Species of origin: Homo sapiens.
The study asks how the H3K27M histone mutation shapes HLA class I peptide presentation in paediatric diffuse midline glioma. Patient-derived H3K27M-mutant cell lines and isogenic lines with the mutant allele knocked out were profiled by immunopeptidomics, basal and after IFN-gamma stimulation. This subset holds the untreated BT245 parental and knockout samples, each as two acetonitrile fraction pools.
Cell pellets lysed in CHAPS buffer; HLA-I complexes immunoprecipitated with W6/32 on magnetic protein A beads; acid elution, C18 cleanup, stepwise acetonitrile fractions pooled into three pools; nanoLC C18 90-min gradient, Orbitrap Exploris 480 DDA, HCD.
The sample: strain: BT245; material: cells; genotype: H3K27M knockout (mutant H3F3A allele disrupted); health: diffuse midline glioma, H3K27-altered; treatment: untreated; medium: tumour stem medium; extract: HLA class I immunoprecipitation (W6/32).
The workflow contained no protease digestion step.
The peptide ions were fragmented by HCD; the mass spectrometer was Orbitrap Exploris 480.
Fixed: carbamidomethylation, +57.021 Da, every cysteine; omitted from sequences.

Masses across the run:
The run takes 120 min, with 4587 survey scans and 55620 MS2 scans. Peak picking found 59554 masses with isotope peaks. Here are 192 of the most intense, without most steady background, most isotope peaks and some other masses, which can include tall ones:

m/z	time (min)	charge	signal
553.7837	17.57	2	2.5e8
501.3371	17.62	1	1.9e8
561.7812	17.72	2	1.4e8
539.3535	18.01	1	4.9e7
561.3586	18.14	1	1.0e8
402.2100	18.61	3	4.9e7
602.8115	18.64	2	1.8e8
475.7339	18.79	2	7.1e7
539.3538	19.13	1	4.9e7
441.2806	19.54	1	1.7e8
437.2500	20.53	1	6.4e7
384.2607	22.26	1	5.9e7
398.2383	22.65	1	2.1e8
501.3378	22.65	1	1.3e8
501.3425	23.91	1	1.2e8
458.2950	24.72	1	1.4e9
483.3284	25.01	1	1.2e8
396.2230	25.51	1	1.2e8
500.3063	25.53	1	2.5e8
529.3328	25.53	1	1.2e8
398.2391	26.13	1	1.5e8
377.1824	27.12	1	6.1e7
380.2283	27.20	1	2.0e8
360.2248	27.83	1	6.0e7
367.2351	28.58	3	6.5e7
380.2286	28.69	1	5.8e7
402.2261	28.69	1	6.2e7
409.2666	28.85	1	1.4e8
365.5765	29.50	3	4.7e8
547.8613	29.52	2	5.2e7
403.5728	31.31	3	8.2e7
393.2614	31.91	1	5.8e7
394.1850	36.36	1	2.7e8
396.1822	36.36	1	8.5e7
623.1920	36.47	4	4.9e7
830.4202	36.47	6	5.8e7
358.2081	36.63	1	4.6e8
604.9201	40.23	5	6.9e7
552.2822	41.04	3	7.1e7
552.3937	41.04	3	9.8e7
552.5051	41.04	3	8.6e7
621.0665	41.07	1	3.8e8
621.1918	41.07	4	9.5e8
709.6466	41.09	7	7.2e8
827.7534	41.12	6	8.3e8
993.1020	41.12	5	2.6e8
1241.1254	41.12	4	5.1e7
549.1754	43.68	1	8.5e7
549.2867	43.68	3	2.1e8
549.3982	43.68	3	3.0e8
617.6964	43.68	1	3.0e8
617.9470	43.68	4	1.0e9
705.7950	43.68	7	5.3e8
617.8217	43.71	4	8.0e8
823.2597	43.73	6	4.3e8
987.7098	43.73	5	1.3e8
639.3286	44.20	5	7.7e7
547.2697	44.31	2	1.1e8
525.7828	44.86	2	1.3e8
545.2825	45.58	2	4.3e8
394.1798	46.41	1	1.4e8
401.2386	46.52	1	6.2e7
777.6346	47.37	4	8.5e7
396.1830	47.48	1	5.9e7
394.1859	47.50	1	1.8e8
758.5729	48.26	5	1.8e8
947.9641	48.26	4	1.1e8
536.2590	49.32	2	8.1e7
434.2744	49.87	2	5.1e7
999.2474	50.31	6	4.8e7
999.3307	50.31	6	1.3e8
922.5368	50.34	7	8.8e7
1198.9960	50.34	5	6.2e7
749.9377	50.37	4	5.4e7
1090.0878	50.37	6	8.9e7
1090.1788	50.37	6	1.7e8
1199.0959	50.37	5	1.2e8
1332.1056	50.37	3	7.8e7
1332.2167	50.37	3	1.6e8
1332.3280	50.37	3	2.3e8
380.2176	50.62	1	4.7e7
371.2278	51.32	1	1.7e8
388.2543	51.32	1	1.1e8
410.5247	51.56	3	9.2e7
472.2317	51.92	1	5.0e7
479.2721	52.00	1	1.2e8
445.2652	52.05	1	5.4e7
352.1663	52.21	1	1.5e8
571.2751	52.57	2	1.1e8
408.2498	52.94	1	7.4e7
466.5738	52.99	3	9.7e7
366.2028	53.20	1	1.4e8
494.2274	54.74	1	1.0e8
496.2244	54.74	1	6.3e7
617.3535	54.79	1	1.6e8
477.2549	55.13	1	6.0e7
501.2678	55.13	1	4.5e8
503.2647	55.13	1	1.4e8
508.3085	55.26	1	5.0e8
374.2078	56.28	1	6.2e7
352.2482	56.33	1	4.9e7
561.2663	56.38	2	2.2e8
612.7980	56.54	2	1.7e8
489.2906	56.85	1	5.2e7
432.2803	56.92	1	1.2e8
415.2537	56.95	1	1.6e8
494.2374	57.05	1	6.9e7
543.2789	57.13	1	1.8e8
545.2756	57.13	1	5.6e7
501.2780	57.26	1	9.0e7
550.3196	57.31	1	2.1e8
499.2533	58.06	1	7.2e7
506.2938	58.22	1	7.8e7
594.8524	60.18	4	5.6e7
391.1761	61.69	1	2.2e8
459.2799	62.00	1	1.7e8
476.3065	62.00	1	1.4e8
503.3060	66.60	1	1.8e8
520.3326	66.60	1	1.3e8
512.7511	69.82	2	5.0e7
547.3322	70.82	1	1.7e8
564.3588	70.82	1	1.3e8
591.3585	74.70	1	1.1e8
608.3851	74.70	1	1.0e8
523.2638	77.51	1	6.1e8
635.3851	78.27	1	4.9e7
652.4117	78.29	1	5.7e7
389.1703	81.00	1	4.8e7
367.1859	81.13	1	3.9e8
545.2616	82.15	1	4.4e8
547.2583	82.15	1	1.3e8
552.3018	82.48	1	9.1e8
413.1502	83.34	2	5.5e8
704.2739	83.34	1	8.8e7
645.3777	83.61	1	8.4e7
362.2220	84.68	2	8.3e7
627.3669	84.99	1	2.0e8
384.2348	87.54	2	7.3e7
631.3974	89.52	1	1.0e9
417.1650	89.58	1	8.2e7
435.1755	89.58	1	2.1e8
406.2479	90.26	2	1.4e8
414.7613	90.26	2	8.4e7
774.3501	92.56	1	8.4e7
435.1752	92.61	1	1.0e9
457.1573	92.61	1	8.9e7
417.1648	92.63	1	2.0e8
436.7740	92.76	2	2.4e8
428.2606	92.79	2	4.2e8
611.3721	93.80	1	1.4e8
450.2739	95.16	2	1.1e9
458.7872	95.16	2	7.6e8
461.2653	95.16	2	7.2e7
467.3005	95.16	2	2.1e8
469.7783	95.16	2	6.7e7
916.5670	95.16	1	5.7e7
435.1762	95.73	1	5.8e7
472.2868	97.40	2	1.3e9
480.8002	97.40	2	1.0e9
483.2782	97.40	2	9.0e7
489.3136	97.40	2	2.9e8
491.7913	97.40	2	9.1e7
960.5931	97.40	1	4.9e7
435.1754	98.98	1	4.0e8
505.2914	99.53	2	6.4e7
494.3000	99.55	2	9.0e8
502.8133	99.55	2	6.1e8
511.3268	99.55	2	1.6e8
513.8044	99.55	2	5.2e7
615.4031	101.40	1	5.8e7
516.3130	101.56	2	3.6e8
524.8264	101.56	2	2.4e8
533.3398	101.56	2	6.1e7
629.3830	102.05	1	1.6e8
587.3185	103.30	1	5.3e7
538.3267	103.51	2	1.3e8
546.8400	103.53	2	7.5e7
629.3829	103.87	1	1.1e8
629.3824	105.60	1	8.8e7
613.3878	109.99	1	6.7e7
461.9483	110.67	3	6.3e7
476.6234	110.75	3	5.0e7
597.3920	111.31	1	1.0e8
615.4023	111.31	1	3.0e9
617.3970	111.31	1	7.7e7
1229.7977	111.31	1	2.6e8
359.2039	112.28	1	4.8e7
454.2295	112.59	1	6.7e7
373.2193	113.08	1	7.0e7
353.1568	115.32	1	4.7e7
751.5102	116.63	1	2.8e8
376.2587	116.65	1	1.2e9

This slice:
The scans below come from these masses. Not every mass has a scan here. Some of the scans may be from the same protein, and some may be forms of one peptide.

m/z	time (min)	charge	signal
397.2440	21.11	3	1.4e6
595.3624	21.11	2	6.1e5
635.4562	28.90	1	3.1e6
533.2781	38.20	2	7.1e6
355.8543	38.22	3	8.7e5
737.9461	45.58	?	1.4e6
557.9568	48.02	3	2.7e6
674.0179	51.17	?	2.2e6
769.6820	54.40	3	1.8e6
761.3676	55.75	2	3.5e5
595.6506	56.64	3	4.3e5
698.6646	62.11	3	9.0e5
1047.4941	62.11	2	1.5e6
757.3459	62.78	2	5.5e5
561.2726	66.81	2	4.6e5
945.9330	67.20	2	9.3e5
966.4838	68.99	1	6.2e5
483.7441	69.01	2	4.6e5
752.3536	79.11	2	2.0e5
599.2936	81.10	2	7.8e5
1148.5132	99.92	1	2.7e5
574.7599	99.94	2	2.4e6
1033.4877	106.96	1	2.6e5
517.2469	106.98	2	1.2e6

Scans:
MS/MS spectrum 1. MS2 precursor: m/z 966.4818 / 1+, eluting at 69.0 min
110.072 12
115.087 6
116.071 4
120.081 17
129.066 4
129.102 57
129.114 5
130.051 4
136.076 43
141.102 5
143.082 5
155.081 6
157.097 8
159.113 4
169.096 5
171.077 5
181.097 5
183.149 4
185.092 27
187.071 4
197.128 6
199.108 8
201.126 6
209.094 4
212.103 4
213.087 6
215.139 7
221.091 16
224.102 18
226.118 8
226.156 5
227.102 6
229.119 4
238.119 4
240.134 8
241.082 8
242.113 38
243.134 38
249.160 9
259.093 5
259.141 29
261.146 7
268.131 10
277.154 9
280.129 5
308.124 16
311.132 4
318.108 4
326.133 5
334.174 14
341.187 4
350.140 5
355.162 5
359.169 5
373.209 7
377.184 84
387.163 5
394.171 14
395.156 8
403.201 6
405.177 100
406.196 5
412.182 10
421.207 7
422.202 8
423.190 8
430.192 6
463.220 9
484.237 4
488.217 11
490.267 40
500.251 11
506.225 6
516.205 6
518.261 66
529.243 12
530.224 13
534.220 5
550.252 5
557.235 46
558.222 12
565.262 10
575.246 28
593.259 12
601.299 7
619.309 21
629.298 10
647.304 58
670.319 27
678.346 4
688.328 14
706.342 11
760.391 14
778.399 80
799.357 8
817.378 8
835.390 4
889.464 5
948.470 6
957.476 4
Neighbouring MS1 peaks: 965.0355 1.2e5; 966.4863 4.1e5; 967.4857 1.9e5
Marked peaks: y2+ +EL at 261.146 | y7+ at 778.399 | b5+ at 430.192 | b6+ +Y at 593.259 | b7+ +L at 706.342 | b8+ +E at 835.390 | y2-H2O+ at 243.134 | y7-H2O+ at 760.391 | b4-H2O+ at 355.162 | b5-H2O+ at 412.182 | b6-H2O+ at 575.246 | b7-H2O+ at 688.328 | b8-H2O+ at 817.378 | a6+ at 565.262 | a7+ at 678.346 | prec-H2O+ at 948.470 | imm. Y at 136.076
Best hit: STPSGYLEL (prob. 99%)
Protein: NBPF family member NBPF1 (NBPF1, Q3BBV0) (or a close relative)

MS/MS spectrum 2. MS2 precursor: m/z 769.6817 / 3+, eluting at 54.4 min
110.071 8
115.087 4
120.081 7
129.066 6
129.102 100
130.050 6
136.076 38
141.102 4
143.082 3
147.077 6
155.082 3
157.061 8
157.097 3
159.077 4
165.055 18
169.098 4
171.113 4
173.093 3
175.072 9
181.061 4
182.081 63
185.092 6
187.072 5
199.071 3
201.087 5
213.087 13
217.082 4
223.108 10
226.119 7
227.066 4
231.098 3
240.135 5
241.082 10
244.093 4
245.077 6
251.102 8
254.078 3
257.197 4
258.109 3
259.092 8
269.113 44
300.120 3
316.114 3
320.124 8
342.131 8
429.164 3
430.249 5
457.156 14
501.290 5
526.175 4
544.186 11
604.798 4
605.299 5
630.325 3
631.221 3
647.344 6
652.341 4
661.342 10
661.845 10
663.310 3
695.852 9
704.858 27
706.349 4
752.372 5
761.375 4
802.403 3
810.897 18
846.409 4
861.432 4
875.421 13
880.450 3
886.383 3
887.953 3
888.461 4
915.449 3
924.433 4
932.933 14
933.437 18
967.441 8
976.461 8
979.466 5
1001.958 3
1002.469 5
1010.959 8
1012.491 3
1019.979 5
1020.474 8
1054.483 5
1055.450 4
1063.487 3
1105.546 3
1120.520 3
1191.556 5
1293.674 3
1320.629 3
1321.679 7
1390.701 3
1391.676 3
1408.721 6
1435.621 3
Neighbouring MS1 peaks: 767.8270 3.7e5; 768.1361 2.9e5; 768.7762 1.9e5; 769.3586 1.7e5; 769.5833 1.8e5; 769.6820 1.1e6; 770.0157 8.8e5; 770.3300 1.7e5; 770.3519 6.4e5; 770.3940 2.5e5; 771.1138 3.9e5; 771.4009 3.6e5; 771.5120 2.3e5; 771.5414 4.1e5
Marked peaks: y1+ +Y at 182.081 | y2+ +S at 269.113 | b3+ +(+42.01)-MKK at 430.249 | b4+ +A at 501.290 | b5+ +E at 630.325 | b6+ +M at 761.375 | b10++ at 604.798 | b11+ +I at 1321.679 | b11++ at 661.342 | b12+ +S at 1408.721 | b12++ at 704.858 | b14++ +PD at 810.897 | b15++ +E at 875.421 | b16++ +D at 932.933 | b17++ +S at 976.461 | b19++ +SS at 1063.487 | y2-H2O+ at 251.102 | b10-NH3+ at 1191.556 | b11-H2O++ at 652.341 | b12-H2O+ at 1390.701 | b12-NH3+ at 1391.676 | b12-H2O++ at 695.852 | b17-H2O++ at 967.441 | b18-H2O++ at 1010.959 | b19-H2O++ at 1054.483 | a11+ at 1293.674 | SS-CO internal at 147.077 | SS-H2O internal at 157.061 | SP-CO internal at 157.097 | AE-CO internal at 173.093 | SS internal at 175.072 | SP internal at 185.092 | AE internal at 201.087 | PD internal at 213.087 | DE-CO internal at 217.082 | DE-H2O internal at 227.066 | DE internal at 245.077 | KK internal at 257.197 | SPD internal at 300.120 | PDE internal at 342.131 | SPDE internal at 429.164 | PDED internal at 457.156 | PDEDS internal at 544.186 | PDEDSS internal at 631.221 | imm. F at 120.081 | imm. Y at 136.076 | b10++ M+1 at 605.299 | b11++ M+1 at 661.845 | b16++ M+1 at 933.437
Best hit: (+42.01)-MKKAEMGRFSISPDEDSSSY (prob. 98%)
Protein: Sodium-coupled neutral amino acid symporter 2 (SLC38A2, Q96QD8)

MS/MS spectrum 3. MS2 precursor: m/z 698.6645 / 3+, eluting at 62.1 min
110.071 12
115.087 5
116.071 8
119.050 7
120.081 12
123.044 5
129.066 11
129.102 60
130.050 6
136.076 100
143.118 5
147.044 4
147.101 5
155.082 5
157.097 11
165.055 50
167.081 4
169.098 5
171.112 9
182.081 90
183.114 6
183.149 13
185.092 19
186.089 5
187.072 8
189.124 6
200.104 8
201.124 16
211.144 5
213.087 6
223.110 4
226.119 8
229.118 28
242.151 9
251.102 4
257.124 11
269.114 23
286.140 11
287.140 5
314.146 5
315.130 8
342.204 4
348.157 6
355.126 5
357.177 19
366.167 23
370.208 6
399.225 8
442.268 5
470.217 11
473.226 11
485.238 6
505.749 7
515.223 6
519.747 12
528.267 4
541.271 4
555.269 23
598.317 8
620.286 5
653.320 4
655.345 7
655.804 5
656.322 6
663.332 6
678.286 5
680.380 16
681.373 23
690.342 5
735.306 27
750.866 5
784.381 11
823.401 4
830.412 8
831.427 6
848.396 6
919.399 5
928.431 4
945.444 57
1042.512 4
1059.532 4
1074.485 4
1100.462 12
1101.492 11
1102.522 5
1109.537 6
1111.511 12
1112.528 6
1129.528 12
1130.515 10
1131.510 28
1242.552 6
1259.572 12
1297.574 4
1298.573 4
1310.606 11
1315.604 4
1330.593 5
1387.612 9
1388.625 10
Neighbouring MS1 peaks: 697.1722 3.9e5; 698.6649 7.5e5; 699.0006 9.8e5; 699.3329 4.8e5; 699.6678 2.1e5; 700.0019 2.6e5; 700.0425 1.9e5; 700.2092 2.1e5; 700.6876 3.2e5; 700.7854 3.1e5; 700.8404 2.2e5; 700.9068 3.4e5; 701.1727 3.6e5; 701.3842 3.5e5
Marked peaks: y1+ +Y at 182.081 | y2+ +S at 269.114 | y3+ +P at 366.167 | y9+ at 1100.462 | y11+ +PL at 1310.606 | y11++ at 655.804 | y15++ at 848.396 | b2+ +LD at 229.118 | b3+ +I at 342.204 | b4+ +G at 399.225 | b6+ +AQ at 598.317 | b7+ +G at 655.345 | b8+ +E at 784.381 | y2-H2O+ at 251.102 | y3-H2O+ at 348.157 | a2+ at 201.124 | IGA internal at 242.151 | GAQ internal at 257.124 | DIG internal at 286.140 | GAQG internal at 314.146 | QGE internal at 315.130 | DIGA internal at 357.177 | IGAQ internal at 370.208 | RQDD internal at 515.223 | imm. Y at 136.076
Best hit: LDIGAQGEPLGYRQDDPSY (prob. 99%)
Protein: Catenin beta-1 (CTNNB1, P35222)

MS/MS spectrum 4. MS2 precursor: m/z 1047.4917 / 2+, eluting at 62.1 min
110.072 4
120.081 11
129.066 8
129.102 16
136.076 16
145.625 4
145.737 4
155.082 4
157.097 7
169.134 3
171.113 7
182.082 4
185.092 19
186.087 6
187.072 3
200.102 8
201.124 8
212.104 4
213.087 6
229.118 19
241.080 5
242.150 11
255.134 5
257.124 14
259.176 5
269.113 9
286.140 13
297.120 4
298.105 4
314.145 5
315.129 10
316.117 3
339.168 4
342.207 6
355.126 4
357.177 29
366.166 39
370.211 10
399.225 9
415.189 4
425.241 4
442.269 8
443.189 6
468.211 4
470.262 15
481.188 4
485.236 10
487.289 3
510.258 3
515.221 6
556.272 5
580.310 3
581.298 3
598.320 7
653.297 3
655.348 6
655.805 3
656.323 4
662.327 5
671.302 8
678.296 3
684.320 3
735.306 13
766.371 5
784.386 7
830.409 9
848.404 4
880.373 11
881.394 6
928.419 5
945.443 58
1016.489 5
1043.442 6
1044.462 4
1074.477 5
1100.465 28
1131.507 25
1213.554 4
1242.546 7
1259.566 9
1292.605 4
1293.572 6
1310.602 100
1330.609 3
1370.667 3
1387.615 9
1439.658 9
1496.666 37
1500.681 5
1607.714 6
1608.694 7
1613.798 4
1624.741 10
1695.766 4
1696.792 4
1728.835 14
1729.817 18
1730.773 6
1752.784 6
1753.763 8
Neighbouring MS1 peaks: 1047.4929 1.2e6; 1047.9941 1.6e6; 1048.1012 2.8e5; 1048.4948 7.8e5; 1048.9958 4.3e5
Same neutral mass as scan 3, at another charge and at about the same time. Shared peaks include scan 3's b7+, b8+, y1+, y2+, y3+, y9+, y11+ and y11++.
Marked peaks: y1+ +Y at 182.082 | y2+ +S at 269.113 | y3+ +P at 366.166 | y4+ +D at 481.188 | y7+ +RQD at 880.373 | y8+ +Y at 1043.442 | y9+ +G at 1100.465 | y10+ +L at 1213.554 | y11+ +P at 1310.602 | y11++ at 655.805 | y12+ +E at 1439.658 | y13+ +G at 1496.666 | y14+ +Q at 1624.741 | y15+ +A at 1695.766 | y16+ +G at 1752.784 | b2+ +LD at 229.118 | b3+ +I at 342.207 | b4+ +G at 399.225 | b5+ +A at 470.262 | b6+ +Q at 598.320 | b7+ +G at 655.348 | b8+ +E at 784.386 | b15+ at 1613.798 | b16+ +D at 1728.835 | y11-H2O+ at 1292.605 | y11-NH3+ at 1293.572 | y14-NH3+ at 1607.714 | b6-H2O+ at 580.310 | b6-NH3+ at 581.298 | b8-H2O+ at 766.371 | a2+ at 201.124 | a5+ at 442.269 | GA internal at 129.066 | PS-CO internal at 157.097 | IG internal at 171.113 | PS internal at 185.092 | QG internal at 186.087 | GE internal at 187.072 | AQ internal at 200.102 | DP internal at 213.087 | IGA internal at 242.150 | GAQ internal at 257.124 | DIG internal at 286.140 | QGE-H2O internal at 297.120 | GAQG internal at 314.145 | QGE internal at 315.129 | DIGA internal at 357.177 | IGAQ internal at 370.211 | RQDD internal at 515.221 | imm. Y at 136.076
Best hit: LDIGAQGEPLGYRQDDPSY (prob. 99%)
Protein: Catenin beta-1 (CTNNB1, P35222)

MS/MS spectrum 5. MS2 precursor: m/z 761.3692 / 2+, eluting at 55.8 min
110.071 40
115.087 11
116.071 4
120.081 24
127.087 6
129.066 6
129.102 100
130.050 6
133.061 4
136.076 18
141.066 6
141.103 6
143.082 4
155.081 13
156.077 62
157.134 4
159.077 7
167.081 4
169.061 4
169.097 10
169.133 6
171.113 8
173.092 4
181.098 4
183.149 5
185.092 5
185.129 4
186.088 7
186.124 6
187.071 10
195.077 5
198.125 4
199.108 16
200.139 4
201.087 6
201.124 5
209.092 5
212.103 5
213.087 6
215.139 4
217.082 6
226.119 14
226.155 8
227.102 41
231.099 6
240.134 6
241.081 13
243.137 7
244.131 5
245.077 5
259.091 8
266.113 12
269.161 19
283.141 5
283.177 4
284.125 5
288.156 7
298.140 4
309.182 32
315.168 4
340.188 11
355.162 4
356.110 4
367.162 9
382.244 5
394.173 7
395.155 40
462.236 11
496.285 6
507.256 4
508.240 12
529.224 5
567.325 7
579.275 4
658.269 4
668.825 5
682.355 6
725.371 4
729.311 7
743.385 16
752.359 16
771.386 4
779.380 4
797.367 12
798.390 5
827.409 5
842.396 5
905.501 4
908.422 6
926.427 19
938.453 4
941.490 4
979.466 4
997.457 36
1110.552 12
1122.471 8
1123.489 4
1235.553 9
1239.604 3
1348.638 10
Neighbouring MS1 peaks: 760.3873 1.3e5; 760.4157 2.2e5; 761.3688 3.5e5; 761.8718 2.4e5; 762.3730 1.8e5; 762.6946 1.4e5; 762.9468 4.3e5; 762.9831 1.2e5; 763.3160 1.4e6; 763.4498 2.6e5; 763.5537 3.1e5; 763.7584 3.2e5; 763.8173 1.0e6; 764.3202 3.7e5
Marked peaks: y1+ +H at 156.077 | y2+ +L at 269.161 | y3+ +L at 382.244 | y4+ +N at 496.285 | y5+ +A at 567.325 | y6+ +D at 682.355 | y7+ +D at 797.367 | y8+ +E at 926.427 | y9+ +A at 997.457 | y10+ +L at 1110.552 | y11+ +E at 1239.604 | y12++ +P at 668.825 | b2+ +QG at 186.088 | b3+ +P at 283.141 | y7-H2O+ at 779.380 | y8-H2O+ at 908.422 | y9-H2O+ at 979.466 | b2-NH3+ at 169.061 | b3-NH3+ at 266.113 | b4-H2O+ at 394.173 | b4-NH3+ at 395.155 | b5-H2O+ at 507.256 | b5-NH3+ at 508.240 | b6-NH3+ at 579.275 | b11-H2O+ at 1122.471 | b12-H2O+ at 1235.553 | b13-H2O+ at 1348.638 | prec-H2O++ at 752.359 | GPE internal at 284.125 | PEL internal at 340.188 | imm. H at 110.071
Best hit: QGPELAEDDANLLH (prob. 90%)
Protein: Actin-binding protein WASF1 (WASF1, Q92558)

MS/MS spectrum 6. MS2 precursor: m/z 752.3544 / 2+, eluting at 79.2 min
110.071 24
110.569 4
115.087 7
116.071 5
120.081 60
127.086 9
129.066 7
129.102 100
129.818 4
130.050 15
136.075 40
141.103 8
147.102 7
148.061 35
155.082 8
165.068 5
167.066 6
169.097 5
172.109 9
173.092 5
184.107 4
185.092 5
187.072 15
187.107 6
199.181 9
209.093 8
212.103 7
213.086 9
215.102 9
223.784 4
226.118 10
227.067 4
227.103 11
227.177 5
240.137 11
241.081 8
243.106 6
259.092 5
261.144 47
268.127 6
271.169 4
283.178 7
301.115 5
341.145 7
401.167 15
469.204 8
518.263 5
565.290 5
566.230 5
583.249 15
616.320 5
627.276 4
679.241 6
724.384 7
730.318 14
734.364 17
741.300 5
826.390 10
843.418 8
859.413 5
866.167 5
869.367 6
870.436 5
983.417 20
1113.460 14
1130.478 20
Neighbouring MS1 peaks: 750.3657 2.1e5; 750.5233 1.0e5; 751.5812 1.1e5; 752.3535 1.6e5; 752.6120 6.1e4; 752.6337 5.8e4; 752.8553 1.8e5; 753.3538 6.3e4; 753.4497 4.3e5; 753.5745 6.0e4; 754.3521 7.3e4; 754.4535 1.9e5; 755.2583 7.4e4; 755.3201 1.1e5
Marked peaks: y1+ +E at 148.061 | y2+ +L at 261.144 | b2+ +AD at 187.072 | b4+ +VD at 401.167 | b7+ +PEN at 741.300 | b8+ +Q at 869.367 | b9+ +N at 983.417 | b10+ +F at 1130.478 | y1-H2O+ at 130.050 | b3-H2O+ at 268.127 | b10-NH3+ at 1113.460 | PEN internal at 341.145 | PENQ internal at 469.204 | PENQN internal at 583.249 | PENQNF internal at 730.318 | imm. F at 120.081
Best hit: ADVDPENQNFLLE (prob. 99%)
Protein: Sodium-coupled neutral amino acid symporter 2 (SLC38A2, Q96QD8)

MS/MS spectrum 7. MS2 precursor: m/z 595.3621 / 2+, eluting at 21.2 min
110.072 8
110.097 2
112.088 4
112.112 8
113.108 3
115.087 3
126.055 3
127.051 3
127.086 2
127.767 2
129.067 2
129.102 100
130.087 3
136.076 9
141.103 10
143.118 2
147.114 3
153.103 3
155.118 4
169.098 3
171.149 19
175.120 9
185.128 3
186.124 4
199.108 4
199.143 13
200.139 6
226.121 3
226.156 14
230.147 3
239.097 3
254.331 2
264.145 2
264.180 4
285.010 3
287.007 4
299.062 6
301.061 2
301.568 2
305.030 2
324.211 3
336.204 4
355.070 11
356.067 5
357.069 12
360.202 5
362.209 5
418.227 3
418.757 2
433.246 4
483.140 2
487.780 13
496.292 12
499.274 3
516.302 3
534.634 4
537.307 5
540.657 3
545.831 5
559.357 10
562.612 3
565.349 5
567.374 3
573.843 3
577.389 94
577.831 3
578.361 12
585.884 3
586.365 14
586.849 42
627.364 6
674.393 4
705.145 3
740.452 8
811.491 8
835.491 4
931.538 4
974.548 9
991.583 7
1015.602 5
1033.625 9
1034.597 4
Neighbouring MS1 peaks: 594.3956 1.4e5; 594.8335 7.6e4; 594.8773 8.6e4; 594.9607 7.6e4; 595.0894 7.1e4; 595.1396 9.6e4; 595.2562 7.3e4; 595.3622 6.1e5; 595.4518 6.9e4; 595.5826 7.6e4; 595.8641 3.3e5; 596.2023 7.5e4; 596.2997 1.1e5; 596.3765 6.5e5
Marked peaks: y1+ +R at 175.120 | y3+ +QG at 360.202 | y4+ +R at 516.302 | y8+ at 991.583 | y8++ at 496.292 | y9++ +V at 545.831 | b2+ +VV at 199.143 | b3+ +Y at 362.209 | b4+ +A at 433.246 | b9+ at 1015.602 | y4-NH3+ at 499.274 | y5-NH3+ at 627.364 | y6-NH3+ at 740.452 | y7-NH3+ at 811.491 | y8-NH3+ at 974.548 | y8-NH3++ at 487.780 | a2+ at 171.149 | prec-H2O++ at 586.365 | prec-NH3++ at 586.849 | imm. R-NH3 at 112.088 | imm. Y at 136.076
Best hit: VVYALKRQGR (prob. 99%)
Protein: Histone H4 (H4C1, P62805)

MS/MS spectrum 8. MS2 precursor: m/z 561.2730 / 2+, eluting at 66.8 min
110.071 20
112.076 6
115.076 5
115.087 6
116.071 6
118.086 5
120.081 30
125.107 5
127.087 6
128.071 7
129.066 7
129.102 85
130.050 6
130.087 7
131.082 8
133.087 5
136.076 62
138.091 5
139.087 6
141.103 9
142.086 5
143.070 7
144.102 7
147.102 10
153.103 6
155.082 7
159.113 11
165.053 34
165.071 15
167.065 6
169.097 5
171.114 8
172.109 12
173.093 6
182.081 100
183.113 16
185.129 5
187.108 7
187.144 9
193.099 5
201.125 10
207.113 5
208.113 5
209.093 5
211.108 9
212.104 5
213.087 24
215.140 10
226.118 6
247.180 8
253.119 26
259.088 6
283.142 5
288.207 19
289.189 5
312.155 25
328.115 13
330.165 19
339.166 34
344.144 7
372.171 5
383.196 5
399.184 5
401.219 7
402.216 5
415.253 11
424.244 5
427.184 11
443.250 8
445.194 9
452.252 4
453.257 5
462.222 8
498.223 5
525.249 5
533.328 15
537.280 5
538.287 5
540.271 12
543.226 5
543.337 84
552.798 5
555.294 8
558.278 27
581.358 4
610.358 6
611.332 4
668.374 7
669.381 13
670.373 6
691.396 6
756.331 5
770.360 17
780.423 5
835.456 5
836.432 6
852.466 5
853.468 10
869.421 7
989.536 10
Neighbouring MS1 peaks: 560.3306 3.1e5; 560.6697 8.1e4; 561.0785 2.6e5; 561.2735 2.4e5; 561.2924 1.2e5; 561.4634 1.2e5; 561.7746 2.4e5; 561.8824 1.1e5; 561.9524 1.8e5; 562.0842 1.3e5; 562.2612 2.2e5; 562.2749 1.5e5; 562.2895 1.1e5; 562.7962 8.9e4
Marked peaks: y1+ +Y at 182.081 | y2+ +A at 253.119 | b2+ +LT at 215.140 | b3+ +D at 330.165 | b4+ +I at 443.250 | b5+ +D at 558.278 | b7+ +PD at 770.360 | b8+ +V at 869.421 | b3-H2O+ at 312.155 | b5-H2O+ at 540.271 | a2+ at 187.144 | a4+ at 415.253 | DPD internal at 328.115 | DID internal at 344.144 | PDVA internal at 383.196 | DPDV internal at 427.184 | TDID internal at 445.194 | imm. Y at 136.076
Best hit: LTDIDPDVAY (prob. 99%)
Protein: Leukotriene A-4 hydrolase (LTA4H, P09960)

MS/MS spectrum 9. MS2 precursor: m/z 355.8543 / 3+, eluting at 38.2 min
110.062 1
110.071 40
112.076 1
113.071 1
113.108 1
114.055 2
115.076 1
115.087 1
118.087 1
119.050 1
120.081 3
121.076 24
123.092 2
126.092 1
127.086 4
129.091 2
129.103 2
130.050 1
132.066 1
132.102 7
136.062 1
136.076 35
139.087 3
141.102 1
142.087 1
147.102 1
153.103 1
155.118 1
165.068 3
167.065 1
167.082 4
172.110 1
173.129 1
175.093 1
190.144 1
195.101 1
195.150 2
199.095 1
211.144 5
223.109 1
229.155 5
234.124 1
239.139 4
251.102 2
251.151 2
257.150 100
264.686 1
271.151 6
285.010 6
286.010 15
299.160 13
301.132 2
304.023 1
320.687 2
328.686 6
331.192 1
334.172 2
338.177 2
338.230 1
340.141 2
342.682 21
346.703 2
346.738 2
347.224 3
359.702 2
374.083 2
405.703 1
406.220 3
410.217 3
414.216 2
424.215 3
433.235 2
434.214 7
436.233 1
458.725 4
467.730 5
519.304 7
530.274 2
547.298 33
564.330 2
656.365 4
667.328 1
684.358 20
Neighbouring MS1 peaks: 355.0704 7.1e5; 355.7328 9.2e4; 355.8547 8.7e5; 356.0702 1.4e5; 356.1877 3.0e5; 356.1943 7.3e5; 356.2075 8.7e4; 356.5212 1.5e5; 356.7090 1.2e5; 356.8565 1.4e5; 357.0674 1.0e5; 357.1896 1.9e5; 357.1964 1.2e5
Marked peaks: y1+ +L at 132.102 | b2+ +RN at 271.151 | b3+ +Y at 434.214 | b4+ +L at 547.298 | b5+ +H at 684.358 | b5++ at 342.682 | b6++ +Y at 424.215 | b7++ +S at 467.730 | b4-NH3+ at 530.274 | b5-NH3+ at 667.328 | b5-NH3++ at 334.172 | b7-H2O++ at 458.725 | a3+ at 406.220 | a4+ at 519.304 | a5+ at 656.365 | YLH internal at 414.216 | imm. H at 110.071 | imm. Y at 136.076
Best hit: RNYLHYSL (prob. 99%)
Protein: 26S proteasome non-ATPase regulatory subunit 3 (PSMD3, O43242)

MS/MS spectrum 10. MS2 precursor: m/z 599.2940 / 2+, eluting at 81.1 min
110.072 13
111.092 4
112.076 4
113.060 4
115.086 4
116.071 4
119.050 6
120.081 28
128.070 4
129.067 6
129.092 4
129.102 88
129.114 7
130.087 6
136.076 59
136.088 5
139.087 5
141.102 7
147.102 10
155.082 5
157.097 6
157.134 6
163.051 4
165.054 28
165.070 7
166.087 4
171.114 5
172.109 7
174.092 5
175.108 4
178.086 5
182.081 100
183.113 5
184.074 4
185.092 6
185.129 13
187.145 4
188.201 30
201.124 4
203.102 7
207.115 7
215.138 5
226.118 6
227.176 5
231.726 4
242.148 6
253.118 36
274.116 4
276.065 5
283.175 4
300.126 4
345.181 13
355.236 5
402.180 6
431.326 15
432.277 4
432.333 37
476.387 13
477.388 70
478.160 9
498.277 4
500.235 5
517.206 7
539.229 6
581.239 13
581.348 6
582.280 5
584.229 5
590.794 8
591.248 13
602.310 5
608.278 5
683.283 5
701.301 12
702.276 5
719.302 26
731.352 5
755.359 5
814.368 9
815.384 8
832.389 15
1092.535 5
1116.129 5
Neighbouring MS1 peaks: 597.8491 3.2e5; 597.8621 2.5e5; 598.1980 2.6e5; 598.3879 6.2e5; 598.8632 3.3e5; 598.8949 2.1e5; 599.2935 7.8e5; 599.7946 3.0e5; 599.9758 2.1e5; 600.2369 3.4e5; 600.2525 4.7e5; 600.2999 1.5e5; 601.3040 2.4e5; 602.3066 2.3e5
Marked peaks: y1+ +Y at 182.081 | y2+ +A at 253.118 | b2+ +TT at 203.102 | b4+ +DC at 478.160 | b5+ +L at 591.248 | b6+ +Q at 719.302 | b7+ +I at 832.389 | b2-H2O+ at 185.092 | b6-H2O+ at 701.301 | b6-NH3+ at 702.276 | b7-H2O+ at 814.368 | a2+ at 175.108 | LQI internal at 355.236 | CLQ internal at 402.180 | DCLQ internal at 517.206 | imm. Y at 136.076
Best hit: TTDCLQILAY (prob. 98%)
Protein: Catenin beta-1 (CTNNB1, P35222) (or a close relative)

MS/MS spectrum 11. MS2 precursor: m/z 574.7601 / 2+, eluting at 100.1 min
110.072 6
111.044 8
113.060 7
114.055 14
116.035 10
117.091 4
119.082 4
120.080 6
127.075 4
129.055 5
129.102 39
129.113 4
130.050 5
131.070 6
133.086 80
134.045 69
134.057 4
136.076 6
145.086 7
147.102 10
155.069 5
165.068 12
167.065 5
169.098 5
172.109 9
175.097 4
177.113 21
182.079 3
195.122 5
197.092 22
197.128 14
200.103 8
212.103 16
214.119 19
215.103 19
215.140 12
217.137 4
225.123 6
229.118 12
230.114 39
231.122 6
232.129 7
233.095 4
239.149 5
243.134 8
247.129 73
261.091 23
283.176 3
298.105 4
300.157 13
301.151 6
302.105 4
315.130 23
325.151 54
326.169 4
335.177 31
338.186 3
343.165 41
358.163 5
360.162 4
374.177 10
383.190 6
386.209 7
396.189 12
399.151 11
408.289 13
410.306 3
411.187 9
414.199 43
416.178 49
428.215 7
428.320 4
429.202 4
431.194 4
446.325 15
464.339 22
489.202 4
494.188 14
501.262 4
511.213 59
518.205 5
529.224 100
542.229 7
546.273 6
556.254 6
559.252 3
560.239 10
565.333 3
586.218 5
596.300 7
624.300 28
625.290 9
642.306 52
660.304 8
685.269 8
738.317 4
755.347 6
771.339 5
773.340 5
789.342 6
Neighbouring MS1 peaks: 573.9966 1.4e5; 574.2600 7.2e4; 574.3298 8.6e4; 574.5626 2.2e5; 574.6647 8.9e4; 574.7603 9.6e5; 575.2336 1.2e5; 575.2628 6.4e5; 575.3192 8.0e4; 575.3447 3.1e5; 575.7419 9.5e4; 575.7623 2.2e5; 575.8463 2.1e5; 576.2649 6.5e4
Marked peaks: y1+ +D at 134.045 | y2+ +L at 247.129 | b1+ +(+42.01)-A at 114.055 | b2+ +T at 215.103 | b3+ +Q at 343.165 | b4+ +A at 414.199 | b5+ +D at 529.224 | b6+ +L at 642.306 | y1-H2O+ at 116.035 | y2-H2O+ at 229.118 | y3-H2O+ at 358.163 | y4-H2O+ at 489.202 | b2-H2O+ at 197.092 | b3-H2O+ at 325.151 | b4-H2O+ at 396.189 | b5-H2O+ at 511.213 | b6-H2O+ at 624.300 | b6-NH3+ at 625.290 | b7-H2O+ at 755.347 | QA-CO internal at 172.109 | QA internal at 200.103 | TQ-H2O internal at 212.103 | EL-CO internal at 215.140 | EL-H2O internal at 225.123 | TQ internal at 230.114 | ME-CO internal at 233.095 | EL internal at 243.134 | ME internal at 261.091 | ADL internal at 300.157 | TQA internal at 301.151 | QAD internal at 315.130 | DLM internal at 360.162 | LME internal at 374.177 | TQAD internal at 416.178 | QADL internal at 428.215 | ADLM internal at 431.194
Best hit: (+42.01)-ATQADLMELD (prob. 99%)
Protein: Catenin beta-1 (CTNNB1, P35222)

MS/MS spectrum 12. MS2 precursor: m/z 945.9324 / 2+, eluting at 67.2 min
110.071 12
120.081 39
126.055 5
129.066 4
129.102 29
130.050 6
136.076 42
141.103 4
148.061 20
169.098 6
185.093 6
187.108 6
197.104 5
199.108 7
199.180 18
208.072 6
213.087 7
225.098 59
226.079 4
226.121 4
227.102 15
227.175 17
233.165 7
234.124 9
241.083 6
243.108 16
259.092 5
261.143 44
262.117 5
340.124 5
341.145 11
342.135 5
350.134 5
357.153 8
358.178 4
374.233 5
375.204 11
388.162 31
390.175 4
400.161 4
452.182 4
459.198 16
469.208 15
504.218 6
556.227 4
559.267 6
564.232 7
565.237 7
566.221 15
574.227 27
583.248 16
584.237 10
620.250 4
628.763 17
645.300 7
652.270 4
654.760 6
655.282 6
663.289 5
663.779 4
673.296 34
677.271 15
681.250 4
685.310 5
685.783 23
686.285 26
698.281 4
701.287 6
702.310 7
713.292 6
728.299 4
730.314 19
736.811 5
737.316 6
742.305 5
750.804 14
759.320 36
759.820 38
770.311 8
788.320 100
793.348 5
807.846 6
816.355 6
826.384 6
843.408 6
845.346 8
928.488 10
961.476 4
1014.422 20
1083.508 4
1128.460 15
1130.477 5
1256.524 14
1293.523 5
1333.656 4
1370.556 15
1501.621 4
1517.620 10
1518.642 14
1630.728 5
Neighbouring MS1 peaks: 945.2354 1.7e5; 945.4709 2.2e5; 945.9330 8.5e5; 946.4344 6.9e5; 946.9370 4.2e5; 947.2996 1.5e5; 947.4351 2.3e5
Relative to scan 6, the neutral mass is about 387.16 Da heavier. Recurring here: scan 6's y1+ and y2+. Shifted by that mass: scan 6's b2+ to 574.227 (b5+ here), b4+ to 788.320 (b7+ here), b7+ to 1128.460 (b10+ here), b8+ to 1256.524 (b11+ here), b9+ to 1370.556 (b12+ here).
Marked peaks: y1+ +E at 148.061 | y2+ +L at 261.143 | y3+ +L at 374.233 | b2+ +SH at 225.098 | b3+ +Y at 388.162 | b4+ +A at 459.198 | b5+ +D at 574.227 | b6+ +V at 673.296 | b7+ +D at 788.320 | b9+ +PE at 1014.422 | b10+ +N at 1128.460 | b11+ +Q at 1256.524 | b11++ at 628.763 | b12+ +N at 1370.556 | b12++ at 685.783 | b13+ +F at 1517.620 | b13++ at 759.320 | b14+ +L at 1630.728 | y1-H2O+ at 130.050 | b6-H2O+ at 655.282 | b7-H2O+ at 770.311 | b10-NH3++ at 556.227 | b11-NH3++ at 620.250 | b12-NH3++ at 677.271 | b13-NH3++ at 750.804 | a2+ at 197.104 | a6+ at 645.300 | DP-CO internal at 185.093 | PE-CO internal at 199.108 | LL-CO internal at 199.180 | DP internal at 213.087 | PE internal at 227.102 | LL internal at 227.175 | NF-CO internal at 234.124 | NQ internal at 243.108 | NF internal at 262.117 | PEN internal at 341.145 | YAD internal at 350.134 | NQN internal at 357.153 | NFL internal at 375.204 | QNF internal at 390.175 | PENQ internal at 469.208 | NQNF internal at 504.218 | PENQN internal at 583.248 | PENQNF internal at 730.314 | imm. H at 110.071 | imm. F at 120.081 | imm. Y at 136.076 | b12++ M+1 at 686.285 | b13++ M+1 at 759.820
Best hit: SHYADVDPENQNFLLE (prob. 99%)
Protein: Sodium-coupled neutral amino acid symporter 2 (SLC38A2, Q96QD8)

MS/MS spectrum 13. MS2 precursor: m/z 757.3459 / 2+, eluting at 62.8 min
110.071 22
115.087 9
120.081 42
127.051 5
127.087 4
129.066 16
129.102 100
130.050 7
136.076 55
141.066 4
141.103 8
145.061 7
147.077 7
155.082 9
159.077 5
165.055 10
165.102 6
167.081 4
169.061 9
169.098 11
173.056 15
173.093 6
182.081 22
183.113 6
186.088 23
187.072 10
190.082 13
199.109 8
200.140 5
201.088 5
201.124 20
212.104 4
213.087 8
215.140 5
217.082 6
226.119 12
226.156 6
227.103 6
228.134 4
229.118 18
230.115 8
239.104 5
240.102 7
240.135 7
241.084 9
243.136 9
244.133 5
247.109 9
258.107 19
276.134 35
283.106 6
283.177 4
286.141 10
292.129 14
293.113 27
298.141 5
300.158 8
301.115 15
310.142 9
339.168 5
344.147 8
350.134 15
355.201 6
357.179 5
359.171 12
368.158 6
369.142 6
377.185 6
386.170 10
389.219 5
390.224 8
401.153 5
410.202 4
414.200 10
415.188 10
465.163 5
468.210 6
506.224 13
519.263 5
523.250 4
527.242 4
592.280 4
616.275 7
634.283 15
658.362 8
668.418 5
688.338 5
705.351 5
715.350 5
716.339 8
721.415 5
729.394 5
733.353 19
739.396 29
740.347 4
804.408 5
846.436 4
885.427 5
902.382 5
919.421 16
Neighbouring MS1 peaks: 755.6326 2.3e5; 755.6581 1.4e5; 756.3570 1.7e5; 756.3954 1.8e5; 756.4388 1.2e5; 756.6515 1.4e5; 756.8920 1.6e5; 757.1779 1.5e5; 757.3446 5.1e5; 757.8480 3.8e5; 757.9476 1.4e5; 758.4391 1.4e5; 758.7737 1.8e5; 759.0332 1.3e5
Marked peaks: y1+ +Y at 182.081 | y2+ +Q at 310.142 | b3+ +FTQ at 377.185 | b4+ +E at 506.224 | b5+ +Q at 634.283 | b6+ +V at 733.353 | b8+ +AD at 919.421 | y2-H2O+ at 292.129 | y2-NH3+ at 293.113 | y3-NH3+ at 350.134 | y4-NH3+ at 465.163 | b3-H2O+ at 359.171 | b5-H2O+ at 616.275 | b6-H2O+ at 715.350 | b6-NH3+ at 716.339 | b8-NH3+ at 902.382 | VAD internal at 286.141 | ADI internal at 300.158 | DGQ internal at 301.115 | EQV-H2O internal at 339.168 | DID internal at 344.147 | EQV internal at 357.179 | QEQ-H2O internal at 368.158 | QEQ internal at 386.170 | QVAD internal at 414.200 | imm. F at 120.081 | imm. Y at 136.076
Best hit: FTQEQVADIDGQY (prob. 99%)
Protein: Catenin beta-1 (CTNNB1, P35222)

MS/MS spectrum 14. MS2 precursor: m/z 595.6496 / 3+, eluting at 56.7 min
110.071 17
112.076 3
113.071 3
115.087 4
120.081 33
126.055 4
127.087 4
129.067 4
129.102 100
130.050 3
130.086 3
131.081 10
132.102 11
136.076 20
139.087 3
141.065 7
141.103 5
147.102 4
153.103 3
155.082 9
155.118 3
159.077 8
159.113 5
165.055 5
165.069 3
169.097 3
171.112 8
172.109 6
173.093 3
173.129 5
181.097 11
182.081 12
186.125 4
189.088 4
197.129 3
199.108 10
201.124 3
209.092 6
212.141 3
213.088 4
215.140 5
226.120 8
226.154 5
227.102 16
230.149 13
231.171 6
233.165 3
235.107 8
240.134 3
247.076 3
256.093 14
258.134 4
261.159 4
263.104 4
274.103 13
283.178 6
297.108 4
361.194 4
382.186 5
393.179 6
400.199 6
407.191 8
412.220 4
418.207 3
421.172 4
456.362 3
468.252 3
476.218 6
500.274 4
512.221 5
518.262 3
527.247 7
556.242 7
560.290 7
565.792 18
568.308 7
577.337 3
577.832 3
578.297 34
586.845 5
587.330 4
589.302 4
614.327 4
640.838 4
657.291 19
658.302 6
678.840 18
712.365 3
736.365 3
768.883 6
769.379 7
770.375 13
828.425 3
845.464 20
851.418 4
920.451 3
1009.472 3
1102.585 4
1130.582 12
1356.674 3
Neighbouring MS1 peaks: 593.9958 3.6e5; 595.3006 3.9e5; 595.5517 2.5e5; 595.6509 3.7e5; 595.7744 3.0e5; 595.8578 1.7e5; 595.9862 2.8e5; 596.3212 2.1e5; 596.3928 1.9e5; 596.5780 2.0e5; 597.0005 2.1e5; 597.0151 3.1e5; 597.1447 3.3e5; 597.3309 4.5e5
Marked peaks: y1+ +L at 132.102 | y2+ +V at 231.171 | b2+ +LG at 171.112 | b8+ at 845.464 | b10++ +PG at 500.274 | b11+ +M at 1130.582 | b11++ at 565.792 | b12++ +P at 614.327 | b13+ +E at 1356.674 | b13++ at 678.840 | b2-H2O+ at 153.103 | b8-NH3+ at 828.425 | b15-H2O++ at 768.883 | b15-NH3++ at 769.379 | a11+ at 1102.585 | imm. F at 120.081
Best hit: LGFKRGADPGMPEPTVL (prob. 99%)
Protein: Mitochondrial import receptor subunit TOM7 homolog (TOMM7, Q9P0U1)

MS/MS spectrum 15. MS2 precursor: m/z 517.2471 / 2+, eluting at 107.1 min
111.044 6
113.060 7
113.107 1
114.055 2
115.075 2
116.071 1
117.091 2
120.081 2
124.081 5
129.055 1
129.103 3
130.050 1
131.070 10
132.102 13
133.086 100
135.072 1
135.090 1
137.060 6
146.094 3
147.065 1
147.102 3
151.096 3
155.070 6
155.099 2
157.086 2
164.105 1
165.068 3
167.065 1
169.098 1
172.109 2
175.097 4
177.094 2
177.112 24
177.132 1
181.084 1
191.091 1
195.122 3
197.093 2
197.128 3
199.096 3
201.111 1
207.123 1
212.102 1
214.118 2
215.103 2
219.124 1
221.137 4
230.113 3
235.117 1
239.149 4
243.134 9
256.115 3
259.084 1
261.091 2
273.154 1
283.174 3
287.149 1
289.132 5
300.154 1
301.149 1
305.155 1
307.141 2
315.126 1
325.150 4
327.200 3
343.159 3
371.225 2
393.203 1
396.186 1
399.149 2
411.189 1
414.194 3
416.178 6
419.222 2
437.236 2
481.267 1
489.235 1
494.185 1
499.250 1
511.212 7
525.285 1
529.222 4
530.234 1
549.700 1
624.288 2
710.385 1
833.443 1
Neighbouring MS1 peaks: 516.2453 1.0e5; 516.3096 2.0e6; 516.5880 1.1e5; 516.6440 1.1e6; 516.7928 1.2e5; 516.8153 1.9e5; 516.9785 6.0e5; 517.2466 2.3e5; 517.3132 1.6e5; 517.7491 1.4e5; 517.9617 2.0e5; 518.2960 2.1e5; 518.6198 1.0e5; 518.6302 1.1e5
Relative to scan 11, the neutral mass is about 115.03 Da lighter. Shared peaks include scan 11's b1+, b2+, b3+, b4+ and b5+. Shifted by that mass: scan 11's y2+ to 132.102 (y1+ here).
Marked peaks: y1+ +L at 132.102 | b1+ +(+42.01)-A at 114.055 | b2+ +T at 215.103 | b3+ +Q at 343.159 | b4+ +A at 414.194 | b5+ +D at 529.222 | y2-H2O+ at 243.134 | b2-H2O+ at 197.093 | b3-H2O+ at 325.150 | b4-H2O+ at 396.186 | b5-H2O+ at 511.212 | b6-H2O+ at 624.288
Best hit: (+42.01)-ATQADLMEL (prob. 90%)
Protein: Catenin beta-1 (CTNNB1, P35222)

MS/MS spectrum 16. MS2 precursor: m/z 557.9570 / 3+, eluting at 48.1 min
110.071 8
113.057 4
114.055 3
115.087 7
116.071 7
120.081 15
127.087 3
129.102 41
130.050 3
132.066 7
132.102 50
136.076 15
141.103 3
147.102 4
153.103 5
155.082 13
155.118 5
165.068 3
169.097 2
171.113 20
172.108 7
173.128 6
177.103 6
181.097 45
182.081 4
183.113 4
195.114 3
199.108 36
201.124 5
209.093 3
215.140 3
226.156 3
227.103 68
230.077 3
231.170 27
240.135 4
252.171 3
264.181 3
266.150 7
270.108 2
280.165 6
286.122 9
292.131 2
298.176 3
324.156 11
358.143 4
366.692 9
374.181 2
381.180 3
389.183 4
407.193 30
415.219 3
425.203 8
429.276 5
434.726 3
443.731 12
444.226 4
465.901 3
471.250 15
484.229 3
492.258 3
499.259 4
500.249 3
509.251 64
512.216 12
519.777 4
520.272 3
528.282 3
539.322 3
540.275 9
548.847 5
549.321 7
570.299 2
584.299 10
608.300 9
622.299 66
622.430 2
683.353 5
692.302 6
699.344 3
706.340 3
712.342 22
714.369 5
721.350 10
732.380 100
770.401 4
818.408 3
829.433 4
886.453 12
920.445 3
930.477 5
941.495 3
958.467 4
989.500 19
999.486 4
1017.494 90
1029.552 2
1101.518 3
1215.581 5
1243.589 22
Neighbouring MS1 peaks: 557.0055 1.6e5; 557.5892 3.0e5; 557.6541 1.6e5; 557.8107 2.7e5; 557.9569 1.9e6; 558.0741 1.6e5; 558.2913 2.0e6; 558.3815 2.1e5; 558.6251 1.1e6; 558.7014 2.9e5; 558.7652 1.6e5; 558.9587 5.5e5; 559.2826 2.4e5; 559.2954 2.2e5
Compared with scan 14, this peptide measures about 113.08 Da lighter. Shared peaks include scan 14's y1+ and y2+. Moved by the same mass, divided by the ion's charge: scan 14's b8+ to 732.380 (b7+ here), b10++ to 443.731 (b9++ here), b11+ to 1017.494 (b10+ here), b11++ to 509.251 (b10++ here), b13+ to 1243.589 (b12+ here).
Marked peaks: y1+ +L at 132.102 | y2+ +V at 231.170 | y4+ +PT at 429.276 | b7+ at 732.380 | b7++ at 366.692 | b8+ +P at 829.433 | b8++ at 415.219 | b9+ +G at 886.453 | b9++ at 443.731 | b10+ +M at 1017.494 | b10++ at 509.251 | b12+ +PE at 1243.589 | b12++ at 622.299 | b14++ +PT at 721.350 | b7-H2O+ at 714.369 | b9-H2O++ at 434.726 | b10-H2O+ at 999.486 | b10-H2O++ at 500.249 | b14-H2O++ at 712.342 | a2+ at 177.103 | a10+ at 989.500 | PG-CO internal at 127.087 | PG internal at 155.082 | PT-CO internal at 171.113 | TV-CO internal at 173.128 | PT-H2O internal at 181.097 | TV-H2O internal at 183.113 | PT internal at 199.108 | TV internal at 201.124 | PE-H2O internal at 209.093 | PE internal at 227.103 | DPG internal at 270.108 | PTV-H2O internal at 280.165 | PGM internal at 286.122 | PTV internal at 298.176 | PEP internal at 324.156 | MPE internal at 358.143 | PEPT internal at 425.203 | PGMPE internal at 512.216 | imm. F at 120.081
Best hit: GFKRGADPGMPEPTVL (prob. 90%)
Protein: Mitochondrial import receptor subunit TOM7 homolog (TOMM7, Q9P0U1)

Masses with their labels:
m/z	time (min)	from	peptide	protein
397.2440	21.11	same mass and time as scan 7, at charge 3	VVYALKRQGR	H4C1
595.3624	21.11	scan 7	VVYALKRQGR	H4C1
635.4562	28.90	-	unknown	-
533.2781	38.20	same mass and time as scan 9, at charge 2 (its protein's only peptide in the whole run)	RNYLHYSL	PSMD3 (rests on one peptide)
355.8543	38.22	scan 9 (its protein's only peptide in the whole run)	RNYLHYSL	PSMD3 (rests on one peptide)
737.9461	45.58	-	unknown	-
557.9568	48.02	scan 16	GFKRGADPGMPEPTVL	TOMM7
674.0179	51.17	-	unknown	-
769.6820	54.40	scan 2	(+42.01)-MKKAEMGRFSISPDEDSSSY	SLC38A2
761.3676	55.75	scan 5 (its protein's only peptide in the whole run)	QGPELAEDDANLLH	WASF1 (rests on one peptide)
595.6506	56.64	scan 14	LGFKRGADPGMPEPTVL	TOMM7
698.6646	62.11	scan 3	LDIGAQGEPLGYRQDDPSY	CTNNB1
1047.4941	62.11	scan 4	LDIGAQGEPLGYRQDDPSY	CTNNB1
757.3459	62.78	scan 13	FTQEQVADIDGQY	CTNNB1
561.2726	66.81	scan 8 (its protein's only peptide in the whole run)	LTDIDPDVAY	LTA4H (rests on one peptide)
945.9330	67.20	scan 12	SHYADVDPENQNFLLE	SLC38A2
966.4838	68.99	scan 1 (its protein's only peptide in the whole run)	STPSGYLEL	NBPF1 (or a close relative) (rests on one peptide)
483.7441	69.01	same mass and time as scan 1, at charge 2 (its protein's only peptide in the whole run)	STPSGYLEL	NBPF1 (or a close relative) (rests on one peptide)
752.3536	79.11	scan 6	ADVDPENQNFLLE	SLC38A2
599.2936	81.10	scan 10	TTDCLQILAY	CTNNB1 (or a close relative)
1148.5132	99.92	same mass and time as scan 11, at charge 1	(+42.01)-ATQADLMELD	CTNNB1
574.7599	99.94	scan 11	(+42.01)-ATQADLMELD	CTNNB1
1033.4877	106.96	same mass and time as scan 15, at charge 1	(+42.01)-ATQADLMEL	CTNNB1
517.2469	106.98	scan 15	(+42.01)-ATQADLMEL	CTNNB1

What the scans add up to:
- Scans 2, 6 and 12: 3 peptides of Sodium-coupled neutral amino acid symporter 2 (SLC38A2, Q96QD8). These scans cover residues 1-20 and 39-54 of its 506 residues.
- Scans 3, 4, 10, 11, 13 and 15: 5 peptides of Catenin beta-1 (CTNNB1, P35222). These scans cover residues 2-11, 74-86, 297-306 and 698-716 of its 781 residues. 1 of the peptides could also come from a close relative.
- Scans 14 and 16: 2 peptides of Mitochondrial import receptor subunit TOM7 homolog (TOMM7, Q9P0U1). These scans cover residues 34-50 of its 55 residues.